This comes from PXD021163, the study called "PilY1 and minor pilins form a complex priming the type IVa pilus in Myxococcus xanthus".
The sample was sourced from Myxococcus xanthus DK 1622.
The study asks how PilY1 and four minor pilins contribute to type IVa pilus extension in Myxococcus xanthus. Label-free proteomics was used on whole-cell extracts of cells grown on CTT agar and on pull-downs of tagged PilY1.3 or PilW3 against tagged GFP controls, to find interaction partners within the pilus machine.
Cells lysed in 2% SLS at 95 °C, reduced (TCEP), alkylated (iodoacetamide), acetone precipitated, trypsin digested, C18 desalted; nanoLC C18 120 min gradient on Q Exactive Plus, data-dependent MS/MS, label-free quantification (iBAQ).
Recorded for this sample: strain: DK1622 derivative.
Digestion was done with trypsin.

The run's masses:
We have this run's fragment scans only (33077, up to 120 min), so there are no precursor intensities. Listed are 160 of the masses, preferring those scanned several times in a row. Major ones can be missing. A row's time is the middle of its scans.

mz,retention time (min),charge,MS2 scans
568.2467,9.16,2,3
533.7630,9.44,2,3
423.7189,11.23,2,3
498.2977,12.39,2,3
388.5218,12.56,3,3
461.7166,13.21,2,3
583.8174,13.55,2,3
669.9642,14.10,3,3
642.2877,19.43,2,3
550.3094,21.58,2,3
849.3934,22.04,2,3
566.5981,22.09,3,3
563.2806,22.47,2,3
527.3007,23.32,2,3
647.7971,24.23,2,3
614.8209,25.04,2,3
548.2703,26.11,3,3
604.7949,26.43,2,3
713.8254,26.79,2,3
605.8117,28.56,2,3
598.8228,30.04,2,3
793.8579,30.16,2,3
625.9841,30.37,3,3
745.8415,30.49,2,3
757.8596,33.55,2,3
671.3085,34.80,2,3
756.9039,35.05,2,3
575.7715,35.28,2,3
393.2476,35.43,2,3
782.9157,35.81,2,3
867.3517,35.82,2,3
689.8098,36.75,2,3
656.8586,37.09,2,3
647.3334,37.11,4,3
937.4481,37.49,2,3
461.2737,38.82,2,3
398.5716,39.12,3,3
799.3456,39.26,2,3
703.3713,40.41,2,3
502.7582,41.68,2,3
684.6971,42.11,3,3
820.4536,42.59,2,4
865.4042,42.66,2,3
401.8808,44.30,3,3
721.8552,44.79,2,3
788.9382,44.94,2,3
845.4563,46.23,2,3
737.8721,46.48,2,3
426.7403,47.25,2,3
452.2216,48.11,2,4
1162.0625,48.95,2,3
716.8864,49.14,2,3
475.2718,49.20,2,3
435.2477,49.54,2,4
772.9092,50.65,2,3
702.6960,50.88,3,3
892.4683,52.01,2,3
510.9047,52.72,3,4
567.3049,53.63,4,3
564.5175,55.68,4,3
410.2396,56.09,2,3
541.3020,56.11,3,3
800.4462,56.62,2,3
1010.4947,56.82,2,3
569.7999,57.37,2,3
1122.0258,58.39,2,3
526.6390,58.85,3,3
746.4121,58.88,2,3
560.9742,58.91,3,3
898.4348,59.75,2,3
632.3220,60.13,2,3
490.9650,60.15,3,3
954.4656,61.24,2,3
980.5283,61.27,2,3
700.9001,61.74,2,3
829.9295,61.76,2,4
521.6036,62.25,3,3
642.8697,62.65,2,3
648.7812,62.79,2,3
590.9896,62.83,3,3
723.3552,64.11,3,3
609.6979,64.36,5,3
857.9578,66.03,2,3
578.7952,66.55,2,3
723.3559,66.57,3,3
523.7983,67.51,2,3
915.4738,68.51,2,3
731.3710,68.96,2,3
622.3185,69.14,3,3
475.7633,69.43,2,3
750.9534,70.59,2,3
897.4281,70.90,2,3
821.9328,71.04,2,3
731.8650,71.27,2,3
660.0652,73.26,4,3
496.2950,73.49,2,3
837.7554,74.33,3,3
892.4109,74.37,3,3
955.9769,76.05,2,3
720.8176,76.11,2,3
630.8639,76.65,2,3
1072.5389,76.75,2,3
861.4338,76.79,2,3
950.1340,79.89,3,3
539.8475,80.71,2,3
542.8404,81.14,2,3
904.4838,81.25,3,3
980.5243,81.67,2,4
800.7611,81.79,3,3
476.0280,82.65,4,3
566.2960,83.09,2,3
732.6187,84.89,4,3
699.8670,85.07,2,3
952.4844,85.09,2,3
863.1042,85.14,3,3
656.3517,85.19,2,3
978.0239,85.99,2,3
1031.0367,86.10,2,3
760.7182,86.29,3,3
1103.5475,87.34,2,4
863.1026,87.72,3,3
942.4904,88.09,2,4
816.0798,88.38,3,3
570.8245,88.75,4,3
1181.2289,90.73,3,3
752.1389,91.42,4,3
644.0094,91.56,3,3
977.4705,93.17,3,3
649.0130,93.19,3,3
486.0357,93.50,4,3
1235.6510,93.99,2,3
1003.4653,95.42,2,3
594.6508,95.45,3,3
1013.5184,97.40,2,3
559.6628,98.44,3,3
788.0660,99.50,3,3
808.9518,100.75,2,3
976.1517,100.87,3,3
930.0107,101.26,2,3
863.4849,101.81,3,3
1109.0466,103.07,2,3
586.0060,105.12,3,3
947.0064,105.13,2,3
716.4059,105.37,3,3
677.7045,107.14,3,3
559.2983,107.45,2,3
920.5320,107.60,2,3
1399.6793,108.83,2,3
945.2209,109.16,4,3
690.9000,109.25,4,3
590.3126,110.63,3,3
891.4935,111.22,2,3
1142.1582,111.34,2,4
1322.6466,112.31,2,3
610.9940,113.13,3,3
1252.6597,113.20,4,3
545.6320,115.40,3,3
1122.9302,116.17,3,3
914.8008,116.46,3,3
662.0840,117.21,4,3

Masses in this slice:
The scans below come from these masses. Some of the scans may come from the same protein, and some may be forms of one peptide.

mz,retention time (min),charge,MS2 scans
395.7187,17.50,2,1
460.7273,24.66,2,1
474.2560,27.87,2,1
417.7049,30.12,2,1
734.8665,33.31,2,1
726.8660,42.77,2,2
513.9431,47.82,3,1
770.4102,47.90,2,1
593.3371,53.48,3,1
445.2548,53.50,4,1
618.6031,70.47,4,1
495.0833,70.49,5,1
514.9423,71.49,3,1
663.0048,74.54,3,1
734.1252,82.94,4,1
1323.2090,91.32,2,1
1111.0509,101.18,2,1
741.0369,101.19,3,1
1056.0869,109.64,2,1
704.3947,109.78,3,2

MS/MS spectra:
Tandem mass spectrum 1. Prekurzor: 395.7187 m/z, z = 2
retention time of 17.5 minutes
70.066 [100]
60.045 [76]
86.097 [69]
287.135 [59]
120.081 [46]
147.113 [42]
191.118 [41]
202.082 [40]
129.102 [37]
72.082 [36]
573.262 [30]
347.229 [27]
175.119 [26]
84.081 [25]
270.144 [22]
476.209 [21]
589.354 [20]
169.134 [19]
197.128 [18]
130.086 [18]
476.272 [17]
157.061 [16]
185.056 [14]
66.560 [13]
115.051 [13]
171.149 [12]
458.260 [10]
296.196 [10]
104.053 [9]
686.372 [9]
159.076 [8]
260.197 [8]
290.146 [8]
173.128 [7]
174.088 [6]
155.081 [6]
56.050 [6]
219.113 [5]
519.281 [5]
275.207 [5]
Identified fragments: {"147.113": "y1", "260.197": "y2", "347.229": "y3", "476.272": "y4", "589.354": "y5", "202.082": "b2", "129.102": "y1-H2O", "130.086": "y1-NH3", "458.260": "y4-H2O", "686.372": "y6-NH3", "185.056": "b2-NH3", "60.045": "a1", "174.088": "a2", "84.081": "imm(K-NH3)", "86.097": "imm(L/I)"}
Best match: SNIESLK [99%]

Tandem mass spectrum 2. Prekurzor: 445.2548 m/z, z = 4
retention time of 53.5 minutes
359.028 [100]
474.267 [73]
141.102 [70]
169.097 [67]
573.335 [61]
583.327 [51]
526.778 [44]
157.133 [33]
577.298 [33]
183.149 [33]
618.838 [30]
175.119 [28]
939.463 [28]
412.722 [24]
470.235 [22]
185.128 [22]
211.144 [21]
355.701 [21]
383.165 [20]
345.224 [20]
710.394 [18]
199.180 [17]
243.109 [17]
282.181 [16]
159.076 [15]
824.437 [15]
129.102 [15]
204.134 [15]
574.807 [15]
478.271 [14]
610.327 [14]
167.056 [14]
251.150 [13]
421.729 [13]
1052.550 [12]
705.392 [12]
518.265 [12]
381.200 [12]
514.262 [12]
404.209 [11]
Identified fragments: {"204.134": "y2", "577.298": "y5", "705.392": "y6", "421.729": "y7^2+", "478.271": "y8^2+", "243.109": "b2", "514.262": "b5", "129.102": "y1-H2O", "824.437": "y7-H2O", "412.722": "y7-H2O^2+", "383.165": "b4-H2O"}
Best match: NQSALVPILHKPFEGK [99%]

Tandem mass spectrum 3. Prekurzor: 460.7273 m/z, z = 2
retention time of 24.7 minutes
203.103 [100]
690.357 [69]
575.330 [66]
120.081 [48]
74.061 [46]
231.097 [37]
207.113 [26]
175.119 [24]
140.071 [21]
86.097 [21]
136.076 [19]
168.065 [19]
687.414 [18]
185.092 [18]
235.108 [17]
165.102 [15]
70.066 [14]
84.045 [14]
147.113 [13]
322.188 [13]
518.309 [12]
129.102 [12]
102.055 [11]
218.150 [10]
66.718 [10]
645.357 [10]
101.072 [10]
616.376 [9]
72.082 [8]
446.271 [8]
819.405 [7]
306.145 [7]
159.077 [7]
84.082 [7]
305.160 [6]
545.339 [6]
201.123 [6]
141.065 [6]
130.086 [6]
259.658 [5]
Identified fragments: {"175.119": "y1", "322.188": "y2", "518.309": "y4", "259.658": "y4^2+", "575.330": "y5", "690.357": "y6", "819.405": "y7", "231.097": "b2", "305.160": "y2-NH3", "74.061": "a1", "203.103": "a2", "70.066": "imm(P)", "72.082": "imm(V)", "84.045": "imm(E-H2O)", "102.055": "imm(E)", "120.081": "imm(F)"}
Best match: TEDGPVFR [99%]
Looks chimeric with: AYAAVATVR, charge 2, m/z 461.26; its peaks: b2 235.108, b3 306.145, y4 446.271, y5 545.339, y6 616.376, y7 687.414

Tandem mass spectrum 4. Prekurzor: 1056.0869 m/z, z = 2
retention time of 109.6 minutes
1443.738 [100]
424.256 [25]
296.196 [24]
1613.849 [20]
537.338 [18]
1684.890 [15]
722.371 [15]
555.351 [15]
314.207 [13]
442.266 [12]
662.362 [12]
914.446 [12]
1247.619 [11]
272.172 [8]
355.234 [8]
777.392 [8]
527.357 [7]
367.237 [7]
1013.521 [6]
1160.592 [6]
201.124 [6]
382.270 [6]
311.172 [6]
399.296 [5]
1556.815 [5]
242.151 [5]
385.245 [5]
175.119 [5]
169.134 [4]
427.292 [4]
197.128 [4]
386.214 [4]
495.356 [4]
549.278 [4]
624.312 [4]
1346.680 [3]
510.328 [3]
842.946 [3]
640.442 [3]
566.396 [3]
Identified fragments: {"175.119": "y1", "272.172": "y2", "386.214": "y3", "549.278": "y4", "662.362": "y5", "777.392": "y6", "914.446": "y7", "1013.521": "y8", "1160.592": "y9", "1247.619": "y10", "624.312": "y10^2+", "1346.680": "y11", "1443.738": "y12", "722.371": "y12^2+", "1556.815": "y13", "1613.849": "y14", "1684.890": "y15", "842.946": "y15^2+", "201.124": "b2", "314.207": "b3", "427.292": "b4", "555.351": "b6", "296.196": "b3-H2O", "537.338": "b6-H2O", "399.296": "a4", "527.357": "a6", "169.134": "int(PV-CO)", "197.128": "int(PV)", "242.151": "int(IAG)", "355.234": "int(LIAG)", "367.237": "int(GLPV)", "385.245": "int(SLIA)"}
Best match: LSLIAGLPVSFVHDLYNPR [99%]

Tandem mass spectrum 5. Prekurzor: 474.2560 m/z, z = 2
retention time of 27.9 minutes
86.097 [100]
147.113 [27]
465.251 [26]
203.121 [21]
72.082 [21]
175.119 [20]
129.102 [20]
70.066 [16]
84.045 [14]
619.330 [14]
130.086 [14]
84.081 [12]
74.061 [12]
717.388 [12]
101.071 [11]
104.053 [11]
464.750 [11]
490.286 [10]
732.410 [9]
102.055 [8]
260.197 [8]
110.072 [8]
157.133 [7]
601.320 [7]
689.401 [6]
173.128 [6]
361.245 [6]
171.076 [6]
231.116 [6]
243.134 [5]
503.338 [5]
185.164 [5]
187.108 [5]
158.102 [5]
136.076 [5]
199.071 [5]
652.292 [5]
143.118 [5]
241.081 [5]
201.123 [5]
Identified fragments: {"147.113": "y1", "260.197": "y2", "361.245": "y3", "490.286": "y4", "619.330": "y5", "732.410": "y6", "129.102": "y1-H2O", "130.086": "y1-NH3", "601.320": "y5-H2O", "199.071": "b2-NH3", "101.071": "a1", "465.251": "precursor-H2O^2+", "173.128": "int(SL-CO)", "201.123": "int(SL)", "243.134": "int(LE)", "74.061": "imm(T)", "84.045": "imm(E-H2O)", "84.081": "imm(K-NH3)", "86.097": "imm(L/I)", "102.055": "imm(E)"}
Best match: QSLEETLK [99%]

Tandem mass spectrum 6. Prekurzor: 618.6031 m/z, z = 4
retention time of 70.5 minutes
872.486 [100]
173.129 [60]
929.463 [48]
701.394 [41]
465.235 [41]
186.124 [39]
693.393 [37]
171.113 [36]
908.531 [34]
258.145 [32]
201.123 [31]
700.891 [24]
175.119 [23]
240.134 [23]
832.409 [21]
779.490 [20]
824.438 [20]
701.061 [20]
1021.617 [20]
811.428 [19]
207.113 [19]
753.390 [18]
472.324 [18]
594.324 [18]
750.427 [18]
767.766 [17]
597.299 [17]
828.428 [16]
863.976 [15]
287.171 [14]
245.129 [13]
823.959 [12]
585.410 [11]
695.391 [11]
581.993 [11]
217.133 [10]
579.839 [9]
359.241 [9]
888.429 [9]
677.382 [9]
Identified fragments: {"175.119": "y1", "359.241": "y3", "472.324": "y4", "585.410": "y5", "779.490": "y7", "908.531": "y8", "1021.617": "y9", "579.839": "y10^2+", "700.891": "y13^2+", "750.427": "y14^2+", "823.959": "y15^2+", "872.486": "y16^2+", "581.993": "y16^3+", "677.382": "y19^3+", "701.061": "y20^3+", "767.766": "y22^3+", "171.113": "b2", "258.145": "b3", "863.976": "y16-NH3^2+", "240.134": "b3-H2O", "173.129": "int(LS-CO)", "186.124": "int(GK)", "201.123": "int(LS)", "217.133": "int(PF-CO)", "245.129": "int(PF)", "287.171": "int(TGK)", "701.394": "y20^3+ isotope"}
Best match: GLSLATGKPFVGANHLEGHLLAIR [99%]

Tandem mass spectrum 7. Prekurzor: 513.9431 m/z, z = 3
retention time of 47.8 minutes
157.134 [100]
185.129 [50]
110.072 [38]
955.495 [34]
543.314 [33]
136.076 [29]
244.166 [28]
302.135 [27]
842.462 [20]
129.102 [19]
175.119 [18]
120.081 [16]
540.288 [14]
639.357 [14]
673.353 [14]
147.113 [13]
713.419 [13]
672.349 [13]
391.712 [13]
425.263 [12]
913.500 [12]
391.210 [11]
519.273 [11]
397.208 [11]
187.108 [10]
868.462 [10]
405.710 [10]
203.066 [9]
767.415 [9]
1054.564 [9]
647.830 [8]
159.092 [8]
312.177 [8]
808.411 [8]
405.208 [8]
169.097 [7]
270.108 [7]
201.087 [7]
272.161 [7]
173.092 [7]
Identified fragments: {"175.119": "y1", "312.177": "y2", "425.263": "y3", "540.288": "y4", "639.357": "y5", "767.415": "y6", "868.462": "y7", "955.495": "y8", "1054.564": "y9", "185.129": "b2", "272.161": "b3", "519.273": "y9-NH3^2+", "157.134": "a2", "244.166": "a3", "169.097": "int(VS-H2O)", "187.108": "int(VS)", "203.066": "int(SD)", "302.135": "int(SDV)", "110.072": "imm(H)"}
Best match: ALSDVVSTQVDIHR [99%]
Looks chimeric with: LAEGLPALDK, charge 2, m/z 513.80; its peaks: y1 147.113, y5 543.314, y7 713.419, y8 842.462, y9 913.500

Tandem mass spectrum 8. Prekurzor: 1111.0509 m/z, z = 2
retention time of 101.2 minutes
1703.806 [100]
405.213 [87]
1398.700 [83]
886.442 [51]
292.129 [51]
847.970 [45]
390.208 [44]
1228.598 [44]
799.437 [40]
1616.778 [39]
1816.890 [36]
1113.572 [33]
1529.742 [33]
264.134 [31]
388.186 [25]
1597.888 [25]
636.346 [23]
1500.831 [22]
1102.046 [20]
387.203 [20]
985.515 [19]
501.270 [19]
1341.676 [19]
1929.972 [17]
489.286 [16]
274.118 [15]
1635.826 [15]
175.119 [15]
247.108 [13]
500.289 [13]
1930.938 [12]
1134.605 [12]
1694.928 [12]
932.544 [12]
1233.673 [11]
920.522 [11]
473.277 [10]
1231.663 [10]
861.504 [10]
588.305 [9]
Identified fragments: {"175.119": "y1", "390.208": "y3", "636.346": "y5", "886.442": "y7", "985.515": "y8", "1113.572": "y9", "1228.598": "y10", "1341.676": "y11", "1398.700": "y12", "1529.742": "y13", "1616.778": "y14", "1703.806": "y15", "1816.890": "y16", "1929.972": "y17", "292.129": "b2", "405.213": "b3", "274.118": "b2-H2O", "387.203": "b3-H2O", "388.186": "b3-NH3", "500.289": "b4-H2O", "501.270": "b4-NH3", "588.305": "b5-NH3", "264.134": "a2", "1102.046": "precursor-H2O^2+"}
Best match: QYLISSMGLDQVSYFVSQR [99%]

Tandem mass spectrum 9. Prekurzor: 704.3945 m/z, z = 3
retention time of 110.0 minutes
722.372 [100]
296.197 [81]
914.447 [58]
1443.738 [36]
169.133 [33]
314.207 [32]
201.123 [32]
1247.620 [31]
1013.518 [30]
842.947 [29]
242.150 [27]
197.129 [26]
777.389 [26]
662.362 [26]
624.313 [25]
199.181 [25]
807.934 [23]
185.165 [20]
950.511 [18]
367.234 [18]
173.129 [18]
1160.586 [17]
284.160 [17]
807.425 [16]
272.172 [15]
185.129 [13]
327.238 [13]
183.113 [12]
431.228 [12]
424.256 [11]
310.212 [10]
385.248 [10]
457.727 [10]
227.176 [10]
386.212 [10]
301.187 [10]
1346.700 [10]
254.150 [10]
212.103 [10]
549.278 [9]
The same neutral mass as scan 4, in a different charge state and at about the same time. The peaks in common include that scan's y7, y8, y9, y10, y10^2+, y12, y12^2+ and y15^2+.
Identified fragments: {"272.172": "y2", "386.212": "y3", "549.278": "y4", "662.362": "y5", "777.389": "y6", "914.447": "y7", "457.727": "y7^2+", "1013.518": "y8", "1160.586": "y9", "1247.620": "y10", "624.313": "y10^2+", "1443.738": "y12", "722.372": "y12^2+", "807.425": "y14^2+", "842.947": "y15^2+", "201.123": "b2", "314.207": "b3", "183.113": "b2-H2O", "296.197": "b3-H2O", "173.129": "a2", "169.133": "int(PV-CO)", "185.129": "int(IA)", "197.129": "int(PV)", "199.181": "int(LI-CO)", "212.103": "int(NP)", "227.176": "int(LI)", "242.150": "int(IAG)", "284.160": "int(PVS)", "310.212": "int(LPV)", "367.234": "int(GLPV)", "385.248": "int(SLIA)", "431.228": "int(PVSF)", "807.934": "y14^2+ isotope"}
Best match: LSLIAGLPVSFVHDLYNPR [99%]

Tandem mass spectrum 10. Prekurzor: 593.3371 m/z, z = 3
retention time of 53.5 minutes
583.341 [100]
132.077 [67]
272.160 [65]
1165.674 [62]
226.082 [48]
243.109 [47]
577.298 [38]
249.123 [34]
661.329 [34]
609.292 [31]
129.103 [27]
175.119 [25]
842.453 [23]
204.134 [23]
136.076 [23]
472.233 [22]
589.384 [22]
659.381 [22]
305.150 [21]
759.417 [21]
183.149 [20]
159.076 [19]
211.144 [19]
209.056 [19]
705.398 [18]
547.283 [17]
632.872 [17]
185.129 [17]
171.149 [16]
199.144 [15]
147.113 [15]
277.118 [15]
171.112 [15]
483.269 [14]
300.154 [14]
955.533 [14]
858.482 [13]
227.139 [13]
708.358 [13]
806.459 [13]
Same neutral mass as scan 2, in a different charge state and at about the same time. Shared peaks include that scan's b2, y2, y5 and y6.
Identified fragments: {"147.113": "y1", "204.134": "y2", "577.298": "y5", "705.398": "y6", "842.453": "y7", "955.533": "y8", "1165.674": "y10", "583.341": "y10^2+", "632.872": "y11^2+", "243.109": "b2", "129.103": "y1-H2O", "226.082": "b2-NH3", "272.160": "int(SAL)", "589.384": "int(PILHK)"}
Best match: NQSALVPILHKPFEGK [99%]
Looks chimeric with: RPSMHVPDDEFNHFAAATVAR, charge 4, m/z 592.79; its peaks: y1 175.119, b4 472.233, b5 609.292, y7 659.381, b6 708.358

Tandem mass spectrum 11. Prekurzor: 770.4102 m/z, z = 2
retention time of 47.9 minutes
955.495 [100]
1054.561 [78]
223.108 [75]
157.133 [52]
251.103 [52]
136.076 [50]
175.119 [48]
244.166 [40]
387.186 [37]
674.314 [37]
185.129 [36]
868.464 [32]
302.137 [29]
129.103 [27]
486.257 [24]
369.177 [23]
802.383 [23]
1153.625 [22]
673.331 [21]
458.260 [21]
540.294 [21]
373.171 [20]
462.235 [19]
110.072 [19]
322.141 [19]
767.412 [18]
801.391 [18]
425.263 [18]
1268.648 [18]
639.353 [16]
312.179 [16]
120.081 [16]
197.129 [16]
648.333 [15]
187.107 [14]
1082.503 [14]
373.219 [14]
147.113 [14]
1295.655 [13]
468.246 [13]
Same neutral mass as scan 7, at another charge and at about the same time. Recurring here: that scan's y2, y3, y4, y5, y6, y7, y8 and y9.
Identified fragments: {"175.119": "y1", "312.179": "y2", "425.263": "y3", "540.294": "y4", "639.353": "y5", "767.412": "y6", "868.464": "y7", "955.495": "y8", "1054.561": "y9", "1153.625": "y10", "1268.648": "y11", "185.129": "b2", "387.186": "b4", "486.257": "b5", "369.177": "b4-H2O", "468.246": "b5-H2O", "157.133": "a2", "244.166": "a3", "458.260": "a5", "187.107": "int(VS)", "302.137": "int(SDV)", "110.072": "imm(H)"}
Best match: ALSDVVSTQVDIHR [99%]
Looks chimeric with: SYASSELGAPNWEK, charge 2, m/z 769.86; its peaks: y1 147.113, b2 251.103, b3 322.141, y3 462.235, y5 673.331, y7 801.391

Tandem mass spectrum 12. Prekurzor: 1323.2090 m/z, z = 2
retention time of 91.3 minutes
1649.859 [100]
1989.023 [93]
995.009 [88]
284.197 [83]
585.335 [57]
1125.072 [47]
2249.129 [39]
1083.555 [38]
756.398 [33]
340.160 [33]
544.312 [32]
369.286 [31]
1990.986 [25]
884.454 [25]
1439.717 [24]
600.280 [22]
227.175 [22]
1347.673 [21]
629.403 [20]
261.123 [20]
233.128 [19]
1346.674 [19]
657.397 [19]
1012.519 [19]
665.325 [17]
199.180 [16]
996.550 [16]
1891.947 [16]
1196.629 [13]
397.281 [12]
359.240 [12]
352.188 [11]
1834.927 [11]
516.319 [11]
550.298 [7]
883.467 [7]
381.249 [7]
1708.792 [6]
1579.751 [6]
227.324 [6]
Identified fragments: {"359.240": "y3", "585.335": "y5", "756.398": "y7", "884.454": "y8", "1012.519": "y9", "1083.555": "y10", "1196.629": "y11", "1439.717": "y13", "1649.859": "y15", "1834.927": "y17", "1891.947": "y18", "1989.023": "y19", "995.009": "y19^2+", "2249.129": "y21", "1125.072": "y21^2+", "227.175": "b2", "284.197": "b3", "397.281": "b4", "657.397": "b6", "996.550": "b10", "199.180": "a2", "369.286": "a4", "629.403": "a6", "233.128": "int(PY-CO)", "261.123": "int(PY)", "340.160": "int(PGGQ)", "381.249": "int(LGLP)", "550.298": "int(PGGQPI)", "600.280": "int(PYPGGQ)"}
Best match: ILGLPYPGGQPIDQLAQQGNPEAIR [99%]

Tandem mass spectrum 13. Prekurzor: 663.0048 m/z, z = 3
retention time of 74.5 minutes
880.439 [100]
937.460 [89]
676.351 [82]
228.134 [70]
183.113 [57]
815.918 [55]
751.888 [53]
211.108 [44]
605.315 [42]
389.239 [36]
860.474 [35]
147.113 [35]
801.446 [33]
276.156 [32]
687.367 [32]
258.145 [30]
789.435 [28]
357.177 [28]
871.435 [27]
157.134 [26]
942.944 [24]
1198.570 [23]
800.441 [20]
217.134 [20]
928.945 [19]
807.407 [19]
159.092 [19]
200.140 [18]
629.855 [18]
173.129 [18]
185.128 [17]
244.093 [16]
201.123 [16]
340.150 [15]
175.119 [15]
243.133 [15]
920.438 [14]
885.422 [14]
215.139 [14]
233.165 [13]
Identified fragments: {"147.113": "y1", "276.156": "y2", "389.239": "y3", "605.315": "y5", "676.351": "y6", "789.435": "y7", "860.474": "y8", "629.855": "y11^2+", "687.367": "y12^2+", "751.888": "y13^2+", "815.918": "y14^2+", "880.439": "y15^2+", "937.460": "y16^2+", "228.134": "b2", "357.177": "b3", "1198.570": "b10", "258.145": "y2-H2O", "807.407": "y14-NH3^2+", "871.435": "y15-H2O^2+", "928.945": "y16-NH3^2+", "211.108": "b2-NH3", "340.150": "b3-NH3", "200.140": "a2", "157.134": "int(AI-CO)", "185.128": "int(AI)", "215.139": "int(LE-CO)", "243.133": "int(LE)", "244.093": "int(NE)"}
Best match: LNEQEDRLEAIASELEK [99%]

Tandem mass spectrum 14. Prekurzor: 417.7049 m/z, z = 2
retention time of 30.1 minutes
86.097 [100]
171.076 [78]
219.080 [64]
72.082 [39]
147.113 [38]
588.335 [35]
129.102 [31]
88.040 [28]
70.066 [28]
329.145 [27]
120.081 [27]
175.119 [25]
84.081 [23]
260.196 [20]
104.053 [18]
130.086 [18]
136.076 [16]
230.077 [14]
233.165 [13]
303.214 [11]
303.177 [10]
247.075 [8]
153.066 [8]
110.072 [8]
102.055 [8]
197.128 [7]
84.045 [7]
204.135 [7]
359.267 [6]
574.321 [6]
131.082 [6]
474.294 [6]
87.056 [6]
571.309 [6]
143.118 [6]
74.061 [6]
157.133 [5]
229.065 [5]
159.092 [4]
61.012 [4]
Identified fragments: {"147.113": "y1", "260.196": "y2", "359.267": "y3", "474.294": "y4", "588.335": "y5", "247.075": "b2", "129.102": "y1-H2O", "130.086": "y1-NH3", "571.309": "y5-NH3", "229.065": "b2-H2O", "88.040": "a1", "219.080": "a2", "230.077": "int(ND)", "329.145": "int(NDV)", "72.082": "imm(V)", "84.081": "imm(K-NH3)", "86.097": "imm(L/I)", "87.056": "imm(N)", "104.053": "imm(M)"}
Best match: DMNDVLK [99%]

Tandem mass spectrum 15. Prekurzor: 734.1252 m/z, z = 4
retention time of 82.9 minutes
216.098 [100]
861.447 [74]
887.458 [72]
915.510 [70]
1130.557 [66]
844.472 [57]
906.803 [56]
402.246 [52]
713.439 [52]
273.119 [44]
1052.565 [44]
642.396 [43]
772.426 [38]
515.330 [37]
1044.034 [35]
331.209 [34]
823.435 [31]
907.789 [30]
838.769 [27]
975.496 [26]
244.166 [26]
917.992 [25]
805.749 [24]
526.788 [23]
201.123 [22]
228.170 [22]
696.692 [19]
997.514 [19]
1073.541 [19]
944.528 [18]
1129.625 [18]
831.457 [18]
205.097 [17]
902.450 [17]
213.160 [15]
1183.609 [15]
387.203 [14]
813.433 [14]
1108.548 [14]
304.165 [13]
Identified fragments: {"642.396": "y6", "713.439": "y7", "844.472": "y8", "915.510": "y9", "1052.565": "y10", "526.788": "y10^2+", "1183.609": "y11", "861.447": "y16^2+", "917.992": "y17^2+", "975.496": "y18^2+", "1044.034": "y19^2+", "805.749": "y22^3+", "838.769": "y23^3+", "906.803": "y25^3+", "216.098": "b2", "273.119": "b3", "201.123": "int(VT)", "205.097": "int(GF)", "213.160": "int(IV)", "304.165": "int(GFV)"}
Best match: SQGFVTVQHDLPALEQMHAMAPSIVAR [99%]
Looks chimeric with: VKPIYETLQGWDEQIAGVR, charge 3, m/z 734.72; its peaks: b2 228.170, y3 331.209, y4 402.246, y5 515.330, b7 831.457, y8 887.458, y9 1073.541, b10 1129.625, y10 1130.557

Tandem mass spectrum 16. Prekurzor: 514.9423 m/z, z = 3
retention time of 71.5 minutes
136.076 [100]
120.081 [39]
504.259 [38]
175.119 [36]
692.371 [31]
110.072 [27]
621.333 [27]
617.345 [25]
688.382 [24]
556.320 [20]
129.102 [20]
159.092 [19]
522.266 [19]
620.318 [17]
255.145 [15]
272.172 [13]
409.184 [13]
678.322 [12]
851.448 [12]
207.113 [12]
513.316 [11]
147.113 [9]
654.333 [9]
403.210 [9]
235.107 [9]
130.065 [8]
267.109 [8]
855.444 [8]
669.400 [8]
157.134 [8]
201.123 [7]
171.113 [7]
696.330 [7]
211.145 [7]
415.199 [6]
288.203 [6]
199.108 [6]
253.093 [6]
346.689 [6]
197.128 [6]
Identified fragments: {"175.119": "y1", "272.172": "y2", "403.210": "y3", "504.259": "y4", "617.345": "y5", "688.382": "y6", "851.448": "y7", "253.093": "b2", "409.184": "b4", "522.266": "b5", "621.333": "b6", "692.371": "b7", "346.689": "b7^2+", "855.444": "b8", "255.145": "y2-NH3", "171.113": "int(VA)", "207.113": "int(AY-CO)", "235.107": "int(AY)", "110.072": "imm(H)", "136.076": "imm(Y)"}
Best match: HDGVLVAYALTMPR [99%]

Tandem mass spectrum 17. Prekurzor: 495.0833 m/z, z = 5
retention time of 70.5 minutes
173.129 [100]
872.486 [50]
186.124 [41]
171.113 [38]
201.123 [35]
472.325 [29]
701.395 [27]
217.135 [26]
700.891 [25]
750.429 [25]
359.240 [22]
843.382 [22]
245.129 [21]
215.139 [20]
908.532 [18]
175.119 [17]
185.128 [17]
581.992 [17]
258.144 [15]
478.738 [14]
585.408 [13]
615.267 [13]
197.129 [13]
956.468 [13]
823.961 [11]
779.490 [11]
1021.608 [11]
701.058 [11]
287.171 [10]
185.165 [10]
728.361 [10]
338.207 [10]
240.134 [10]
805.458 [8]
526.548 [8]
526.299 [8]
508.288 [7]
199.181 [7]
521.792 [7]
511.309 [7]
The same neutral mass as scan 6, in a different charge state and at about the same time. Shared peaks include that scan's y8, y9, y13^2+, y14^2+, y15^2+, y16^2+, y16^3+ and y20^3+.
Identified fragments: {"175.119": "y1", "359.240": "y3", "472.325": "y4", "585.408": "y5", "779.490": "y7", "908.532": "y8", "1021.608": "y9", "511.309": "y9^2+", "700.891": "y13^2+", "750.429": "y14^2+", "823.961": "y15^2+", "872.486": "y16^2+", "581.992": "y16^3+", "701.058": "y20^3+", "805.458": "y23^3+", "171.113": "b2", "258.144": "b3", "240.134": "b3-H2O", "173.129": "int(LS-CO)", "185.128": "int(LA)", "186.124": "int(GK)", "201.123": "int(LS)", "217.135": "int(PF-CO)", "245.129": "int(PF)", "287.171": "int(TGK)", "701.395": "y13^2+ isotope"}
Best match: GLSLATGKPFVGANHLEGHLLAIR [99%]

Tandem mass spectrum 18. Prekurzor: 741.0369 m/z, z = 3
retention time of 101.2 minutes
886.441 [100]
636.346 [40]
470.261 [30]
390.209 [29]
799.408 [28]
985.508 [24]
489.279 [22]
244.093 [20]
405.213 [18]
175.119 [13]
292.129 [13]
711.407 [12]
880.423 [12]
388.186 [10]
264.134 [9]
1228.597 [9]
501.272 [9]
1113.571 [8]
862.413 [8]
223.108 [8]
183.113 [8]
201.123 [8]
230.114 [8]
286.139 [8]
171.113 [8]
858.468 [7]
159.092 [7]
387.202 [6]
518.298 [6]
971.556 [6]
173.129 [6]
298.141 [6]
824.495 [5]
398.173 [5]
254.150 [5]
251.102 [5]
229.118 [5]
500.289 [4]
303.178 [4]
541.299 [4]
Same neutral mass as scan 8, at another charge and at about the same time. Shared peaks include that scan's b3, y1, y3, y5, y7, y8, y9 and y10.
Identified fragments: {"175.119": "y1", "303.178": "y2", "390.209": "y3", "489.279": "y4", "636.346": "y5", "799.408": "y6", "886.441": "y7", "985.508": "y8", "1113.571": "y9", "1228.597": "y10", "292.129": "b2", "405.213": "b3", "518.298": "b4", "880.423": "b8", "387.202": "b3-H2O", "388.186": "b3-NH3", "500.289": "b4-H2O", "501.272": "b4-NH3", "862.413": "b8-H2O", "264.134": "a2", "171.113": "int(GL)", "173.129": "int(IS-CO)", "183.113": "int(IS-H2O)", "201.123": "int(IS)", "223.108": "int(SY-CO)", "229.118": "int(LD)", "244.093": "int(DQ)", "251.102": "int(SY)", "286.139": "int(GLD)", "398.173": "int(SYF)"}
Best match: QYLISSMGLDQVSYFVSQR [99%]

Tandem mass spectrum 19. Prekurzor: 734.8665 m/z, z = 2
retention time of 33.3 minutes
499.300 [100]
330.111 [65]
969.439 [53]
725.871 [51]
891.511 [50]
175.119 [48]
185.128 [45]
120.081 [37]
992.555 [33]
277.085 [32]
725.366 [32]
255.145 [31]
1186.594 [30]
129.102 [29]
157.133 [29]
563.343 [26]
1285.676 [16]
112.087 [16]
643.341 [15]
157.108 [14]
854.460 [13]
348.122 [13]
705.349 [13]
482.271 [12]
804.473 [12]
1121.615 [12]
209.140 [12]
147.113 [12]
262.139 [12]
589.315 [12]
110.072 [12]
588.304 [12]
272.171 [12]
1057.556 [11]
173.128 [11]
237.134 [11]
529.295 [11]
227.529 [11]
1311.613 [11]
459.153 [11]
Identified fragments: {"147.113": "y1", "563.343": "y5", "804.473": "y8", "891.511": "y9", "992.555": "y10", "1121.615": "y11", "348.122": "b3", "129.102": "y1-H2O", "330.111": "b3-H2O", "459.153": "b4-H2O", "725.871": "precursor-H2O^2+"}
Best match: EAM(ox)ETSAAVTTLTK [90%]

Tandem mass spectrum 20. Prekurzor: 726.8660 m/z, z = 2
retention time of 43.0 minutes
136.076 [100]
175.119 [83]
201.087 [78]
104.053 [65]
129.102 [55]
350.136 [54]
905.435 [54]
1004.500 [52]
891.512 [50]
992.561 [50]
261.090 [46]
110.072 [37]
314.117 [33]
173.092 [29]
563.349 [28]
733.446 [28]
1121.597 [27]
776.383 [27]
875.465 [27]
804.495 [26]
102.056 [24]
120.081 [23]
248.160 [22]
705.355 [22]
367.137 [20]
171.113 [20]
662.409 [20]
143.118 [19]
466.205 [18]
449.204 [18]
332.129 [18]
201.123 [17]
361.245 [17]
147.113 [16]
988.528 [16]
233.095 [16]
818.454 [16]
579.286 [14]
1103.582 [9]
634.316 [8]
Compared with scan 19, the neutral mass is about 16.00 Da lighter. Recurring here: scan 19's y1, y9, y10 and y11. Moved by the same mass: scan 19's b3 to 332.129.
Identified fragments: {"147.113": "y1", "248.160": "y2", "361.245": "y3", "662.409": "y6", "733.446": "y7", "891.512": "y9", "992.561": "y10", "1121.597": "y11", "201.087": "b2", "332.129": "b3", "129.102": "y1-H2O", "314.117": "b3-H2O", "102.056": "a1", "173.092": "a2", "143.118": "int(AV-CO)", "171.113": "int(AV)", "201.123": "int(VT)", "233.095": "int(ME-CO)", "261.090": "int(ME)", "104.053": "imm(M)"}
Best match: EAMETSAAVTTLTK [99%]

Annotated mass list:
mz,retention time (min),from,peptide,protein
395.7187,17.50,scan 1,SNIESLK,DUF4139 domain-containing protein (Q1DEJ8)
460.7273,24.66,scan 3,TEDGPVFR,DUF4139 domain-containing protein (Q1DEJ8)
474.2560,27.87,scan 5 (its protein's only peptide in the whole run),QSLEETLK,Roadblock/LAMTOR2 domain-containing protein (Q1DE57) (rests on one peptide)
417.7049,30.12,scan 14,DMNDVLK,DUF4139 domain-containing protein (Q1DEJ8)
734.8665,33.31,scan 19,EAM(ox)ETSAAVTTLTK,DUF4139 domain-containing protein (Q1DEJ8)
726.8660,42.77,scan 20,EAMETSAAVTTLTK,DUF4139 domain-containing protein (Q1DEJ8)
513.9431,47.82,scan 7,ALSDVVSTQVDIHR,tsaD
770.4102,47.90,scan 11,ALSDVVSTQVDIHR,tsaD
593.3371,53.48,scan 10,NQSALVPILHKPFEGK,DUF4139 domain-containing protein (Q1DEJ8)
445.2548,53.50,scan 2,NQSALVPILHKPFEGK,DUF4139 domain-containing protein (Q1DEJ8)
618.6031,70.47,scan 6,GLSLATGKPFVGANHLEGHLLAIR,tsaD
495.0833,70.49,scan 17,GLSLATGKPFVGANHLEGHLLAIR,tsaD
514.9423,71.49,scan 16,HDGVLVAYALTMPR,"Acetyltransferase, GNAT family (Q1D8H3)"
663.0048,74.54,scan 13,LNEQEDRLEAIASELEK,DUF4139 domain-containing protein (Q1DEJ8)
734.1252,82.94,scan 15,SQGFVTVQHDLPALEQMHAMAPSIVAR,"Acetyltransferase, GNAT family (Q1D8H3)"
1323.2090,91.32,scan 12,ILGLPYPGGQPIDQLAQQGNPEAIR,tsaD
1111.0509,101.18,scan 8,QYLISSMGLDQVSYFVSQR,DUF4139 domain-containing protein (Q1DEJ8)
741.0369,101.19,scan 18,QYLISSMGLDQVSYFVSQR,DUF4139 domain-containing protein (Q1DEJ8)
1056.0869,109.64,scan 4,LSLIAGLPVSFVHDLYNPR,DUF4139 domain-containing protein (Q1DEJ8)
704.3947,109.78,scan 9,LSLIAGLPVSFVHDLYNPR,DUF4139 domain-containing protein (Q1DEJ8)

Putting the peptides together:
- Scans 1, 2, 3, 4, 8, 9, 10, 13, 14, 18, 19 and 20: 8 peptides of DUF4139 domain-containing protein (MXAN_0657, Q1DEJ8). These scans cover residues 53-59, 250-268, 343-356, 375-390, 464-471, 554-572, 618-624 and 640-656 of its 681 residues.
- Scans 6, 7, 11, 12 and 17: 3 peptides of tRNA N6-adenosine threonylcarbamoyltransferase (tsaD, Q1DAP3). These scans cover residues 24-37, 97-120 and 172-196 of its 331 residues.
- Scans 15 and 16: 2 peptides of Acetyltransferase, GNAT family (MXAN_2839, Q1D8H3). These scans cover residues 38-78 of its 200 residues.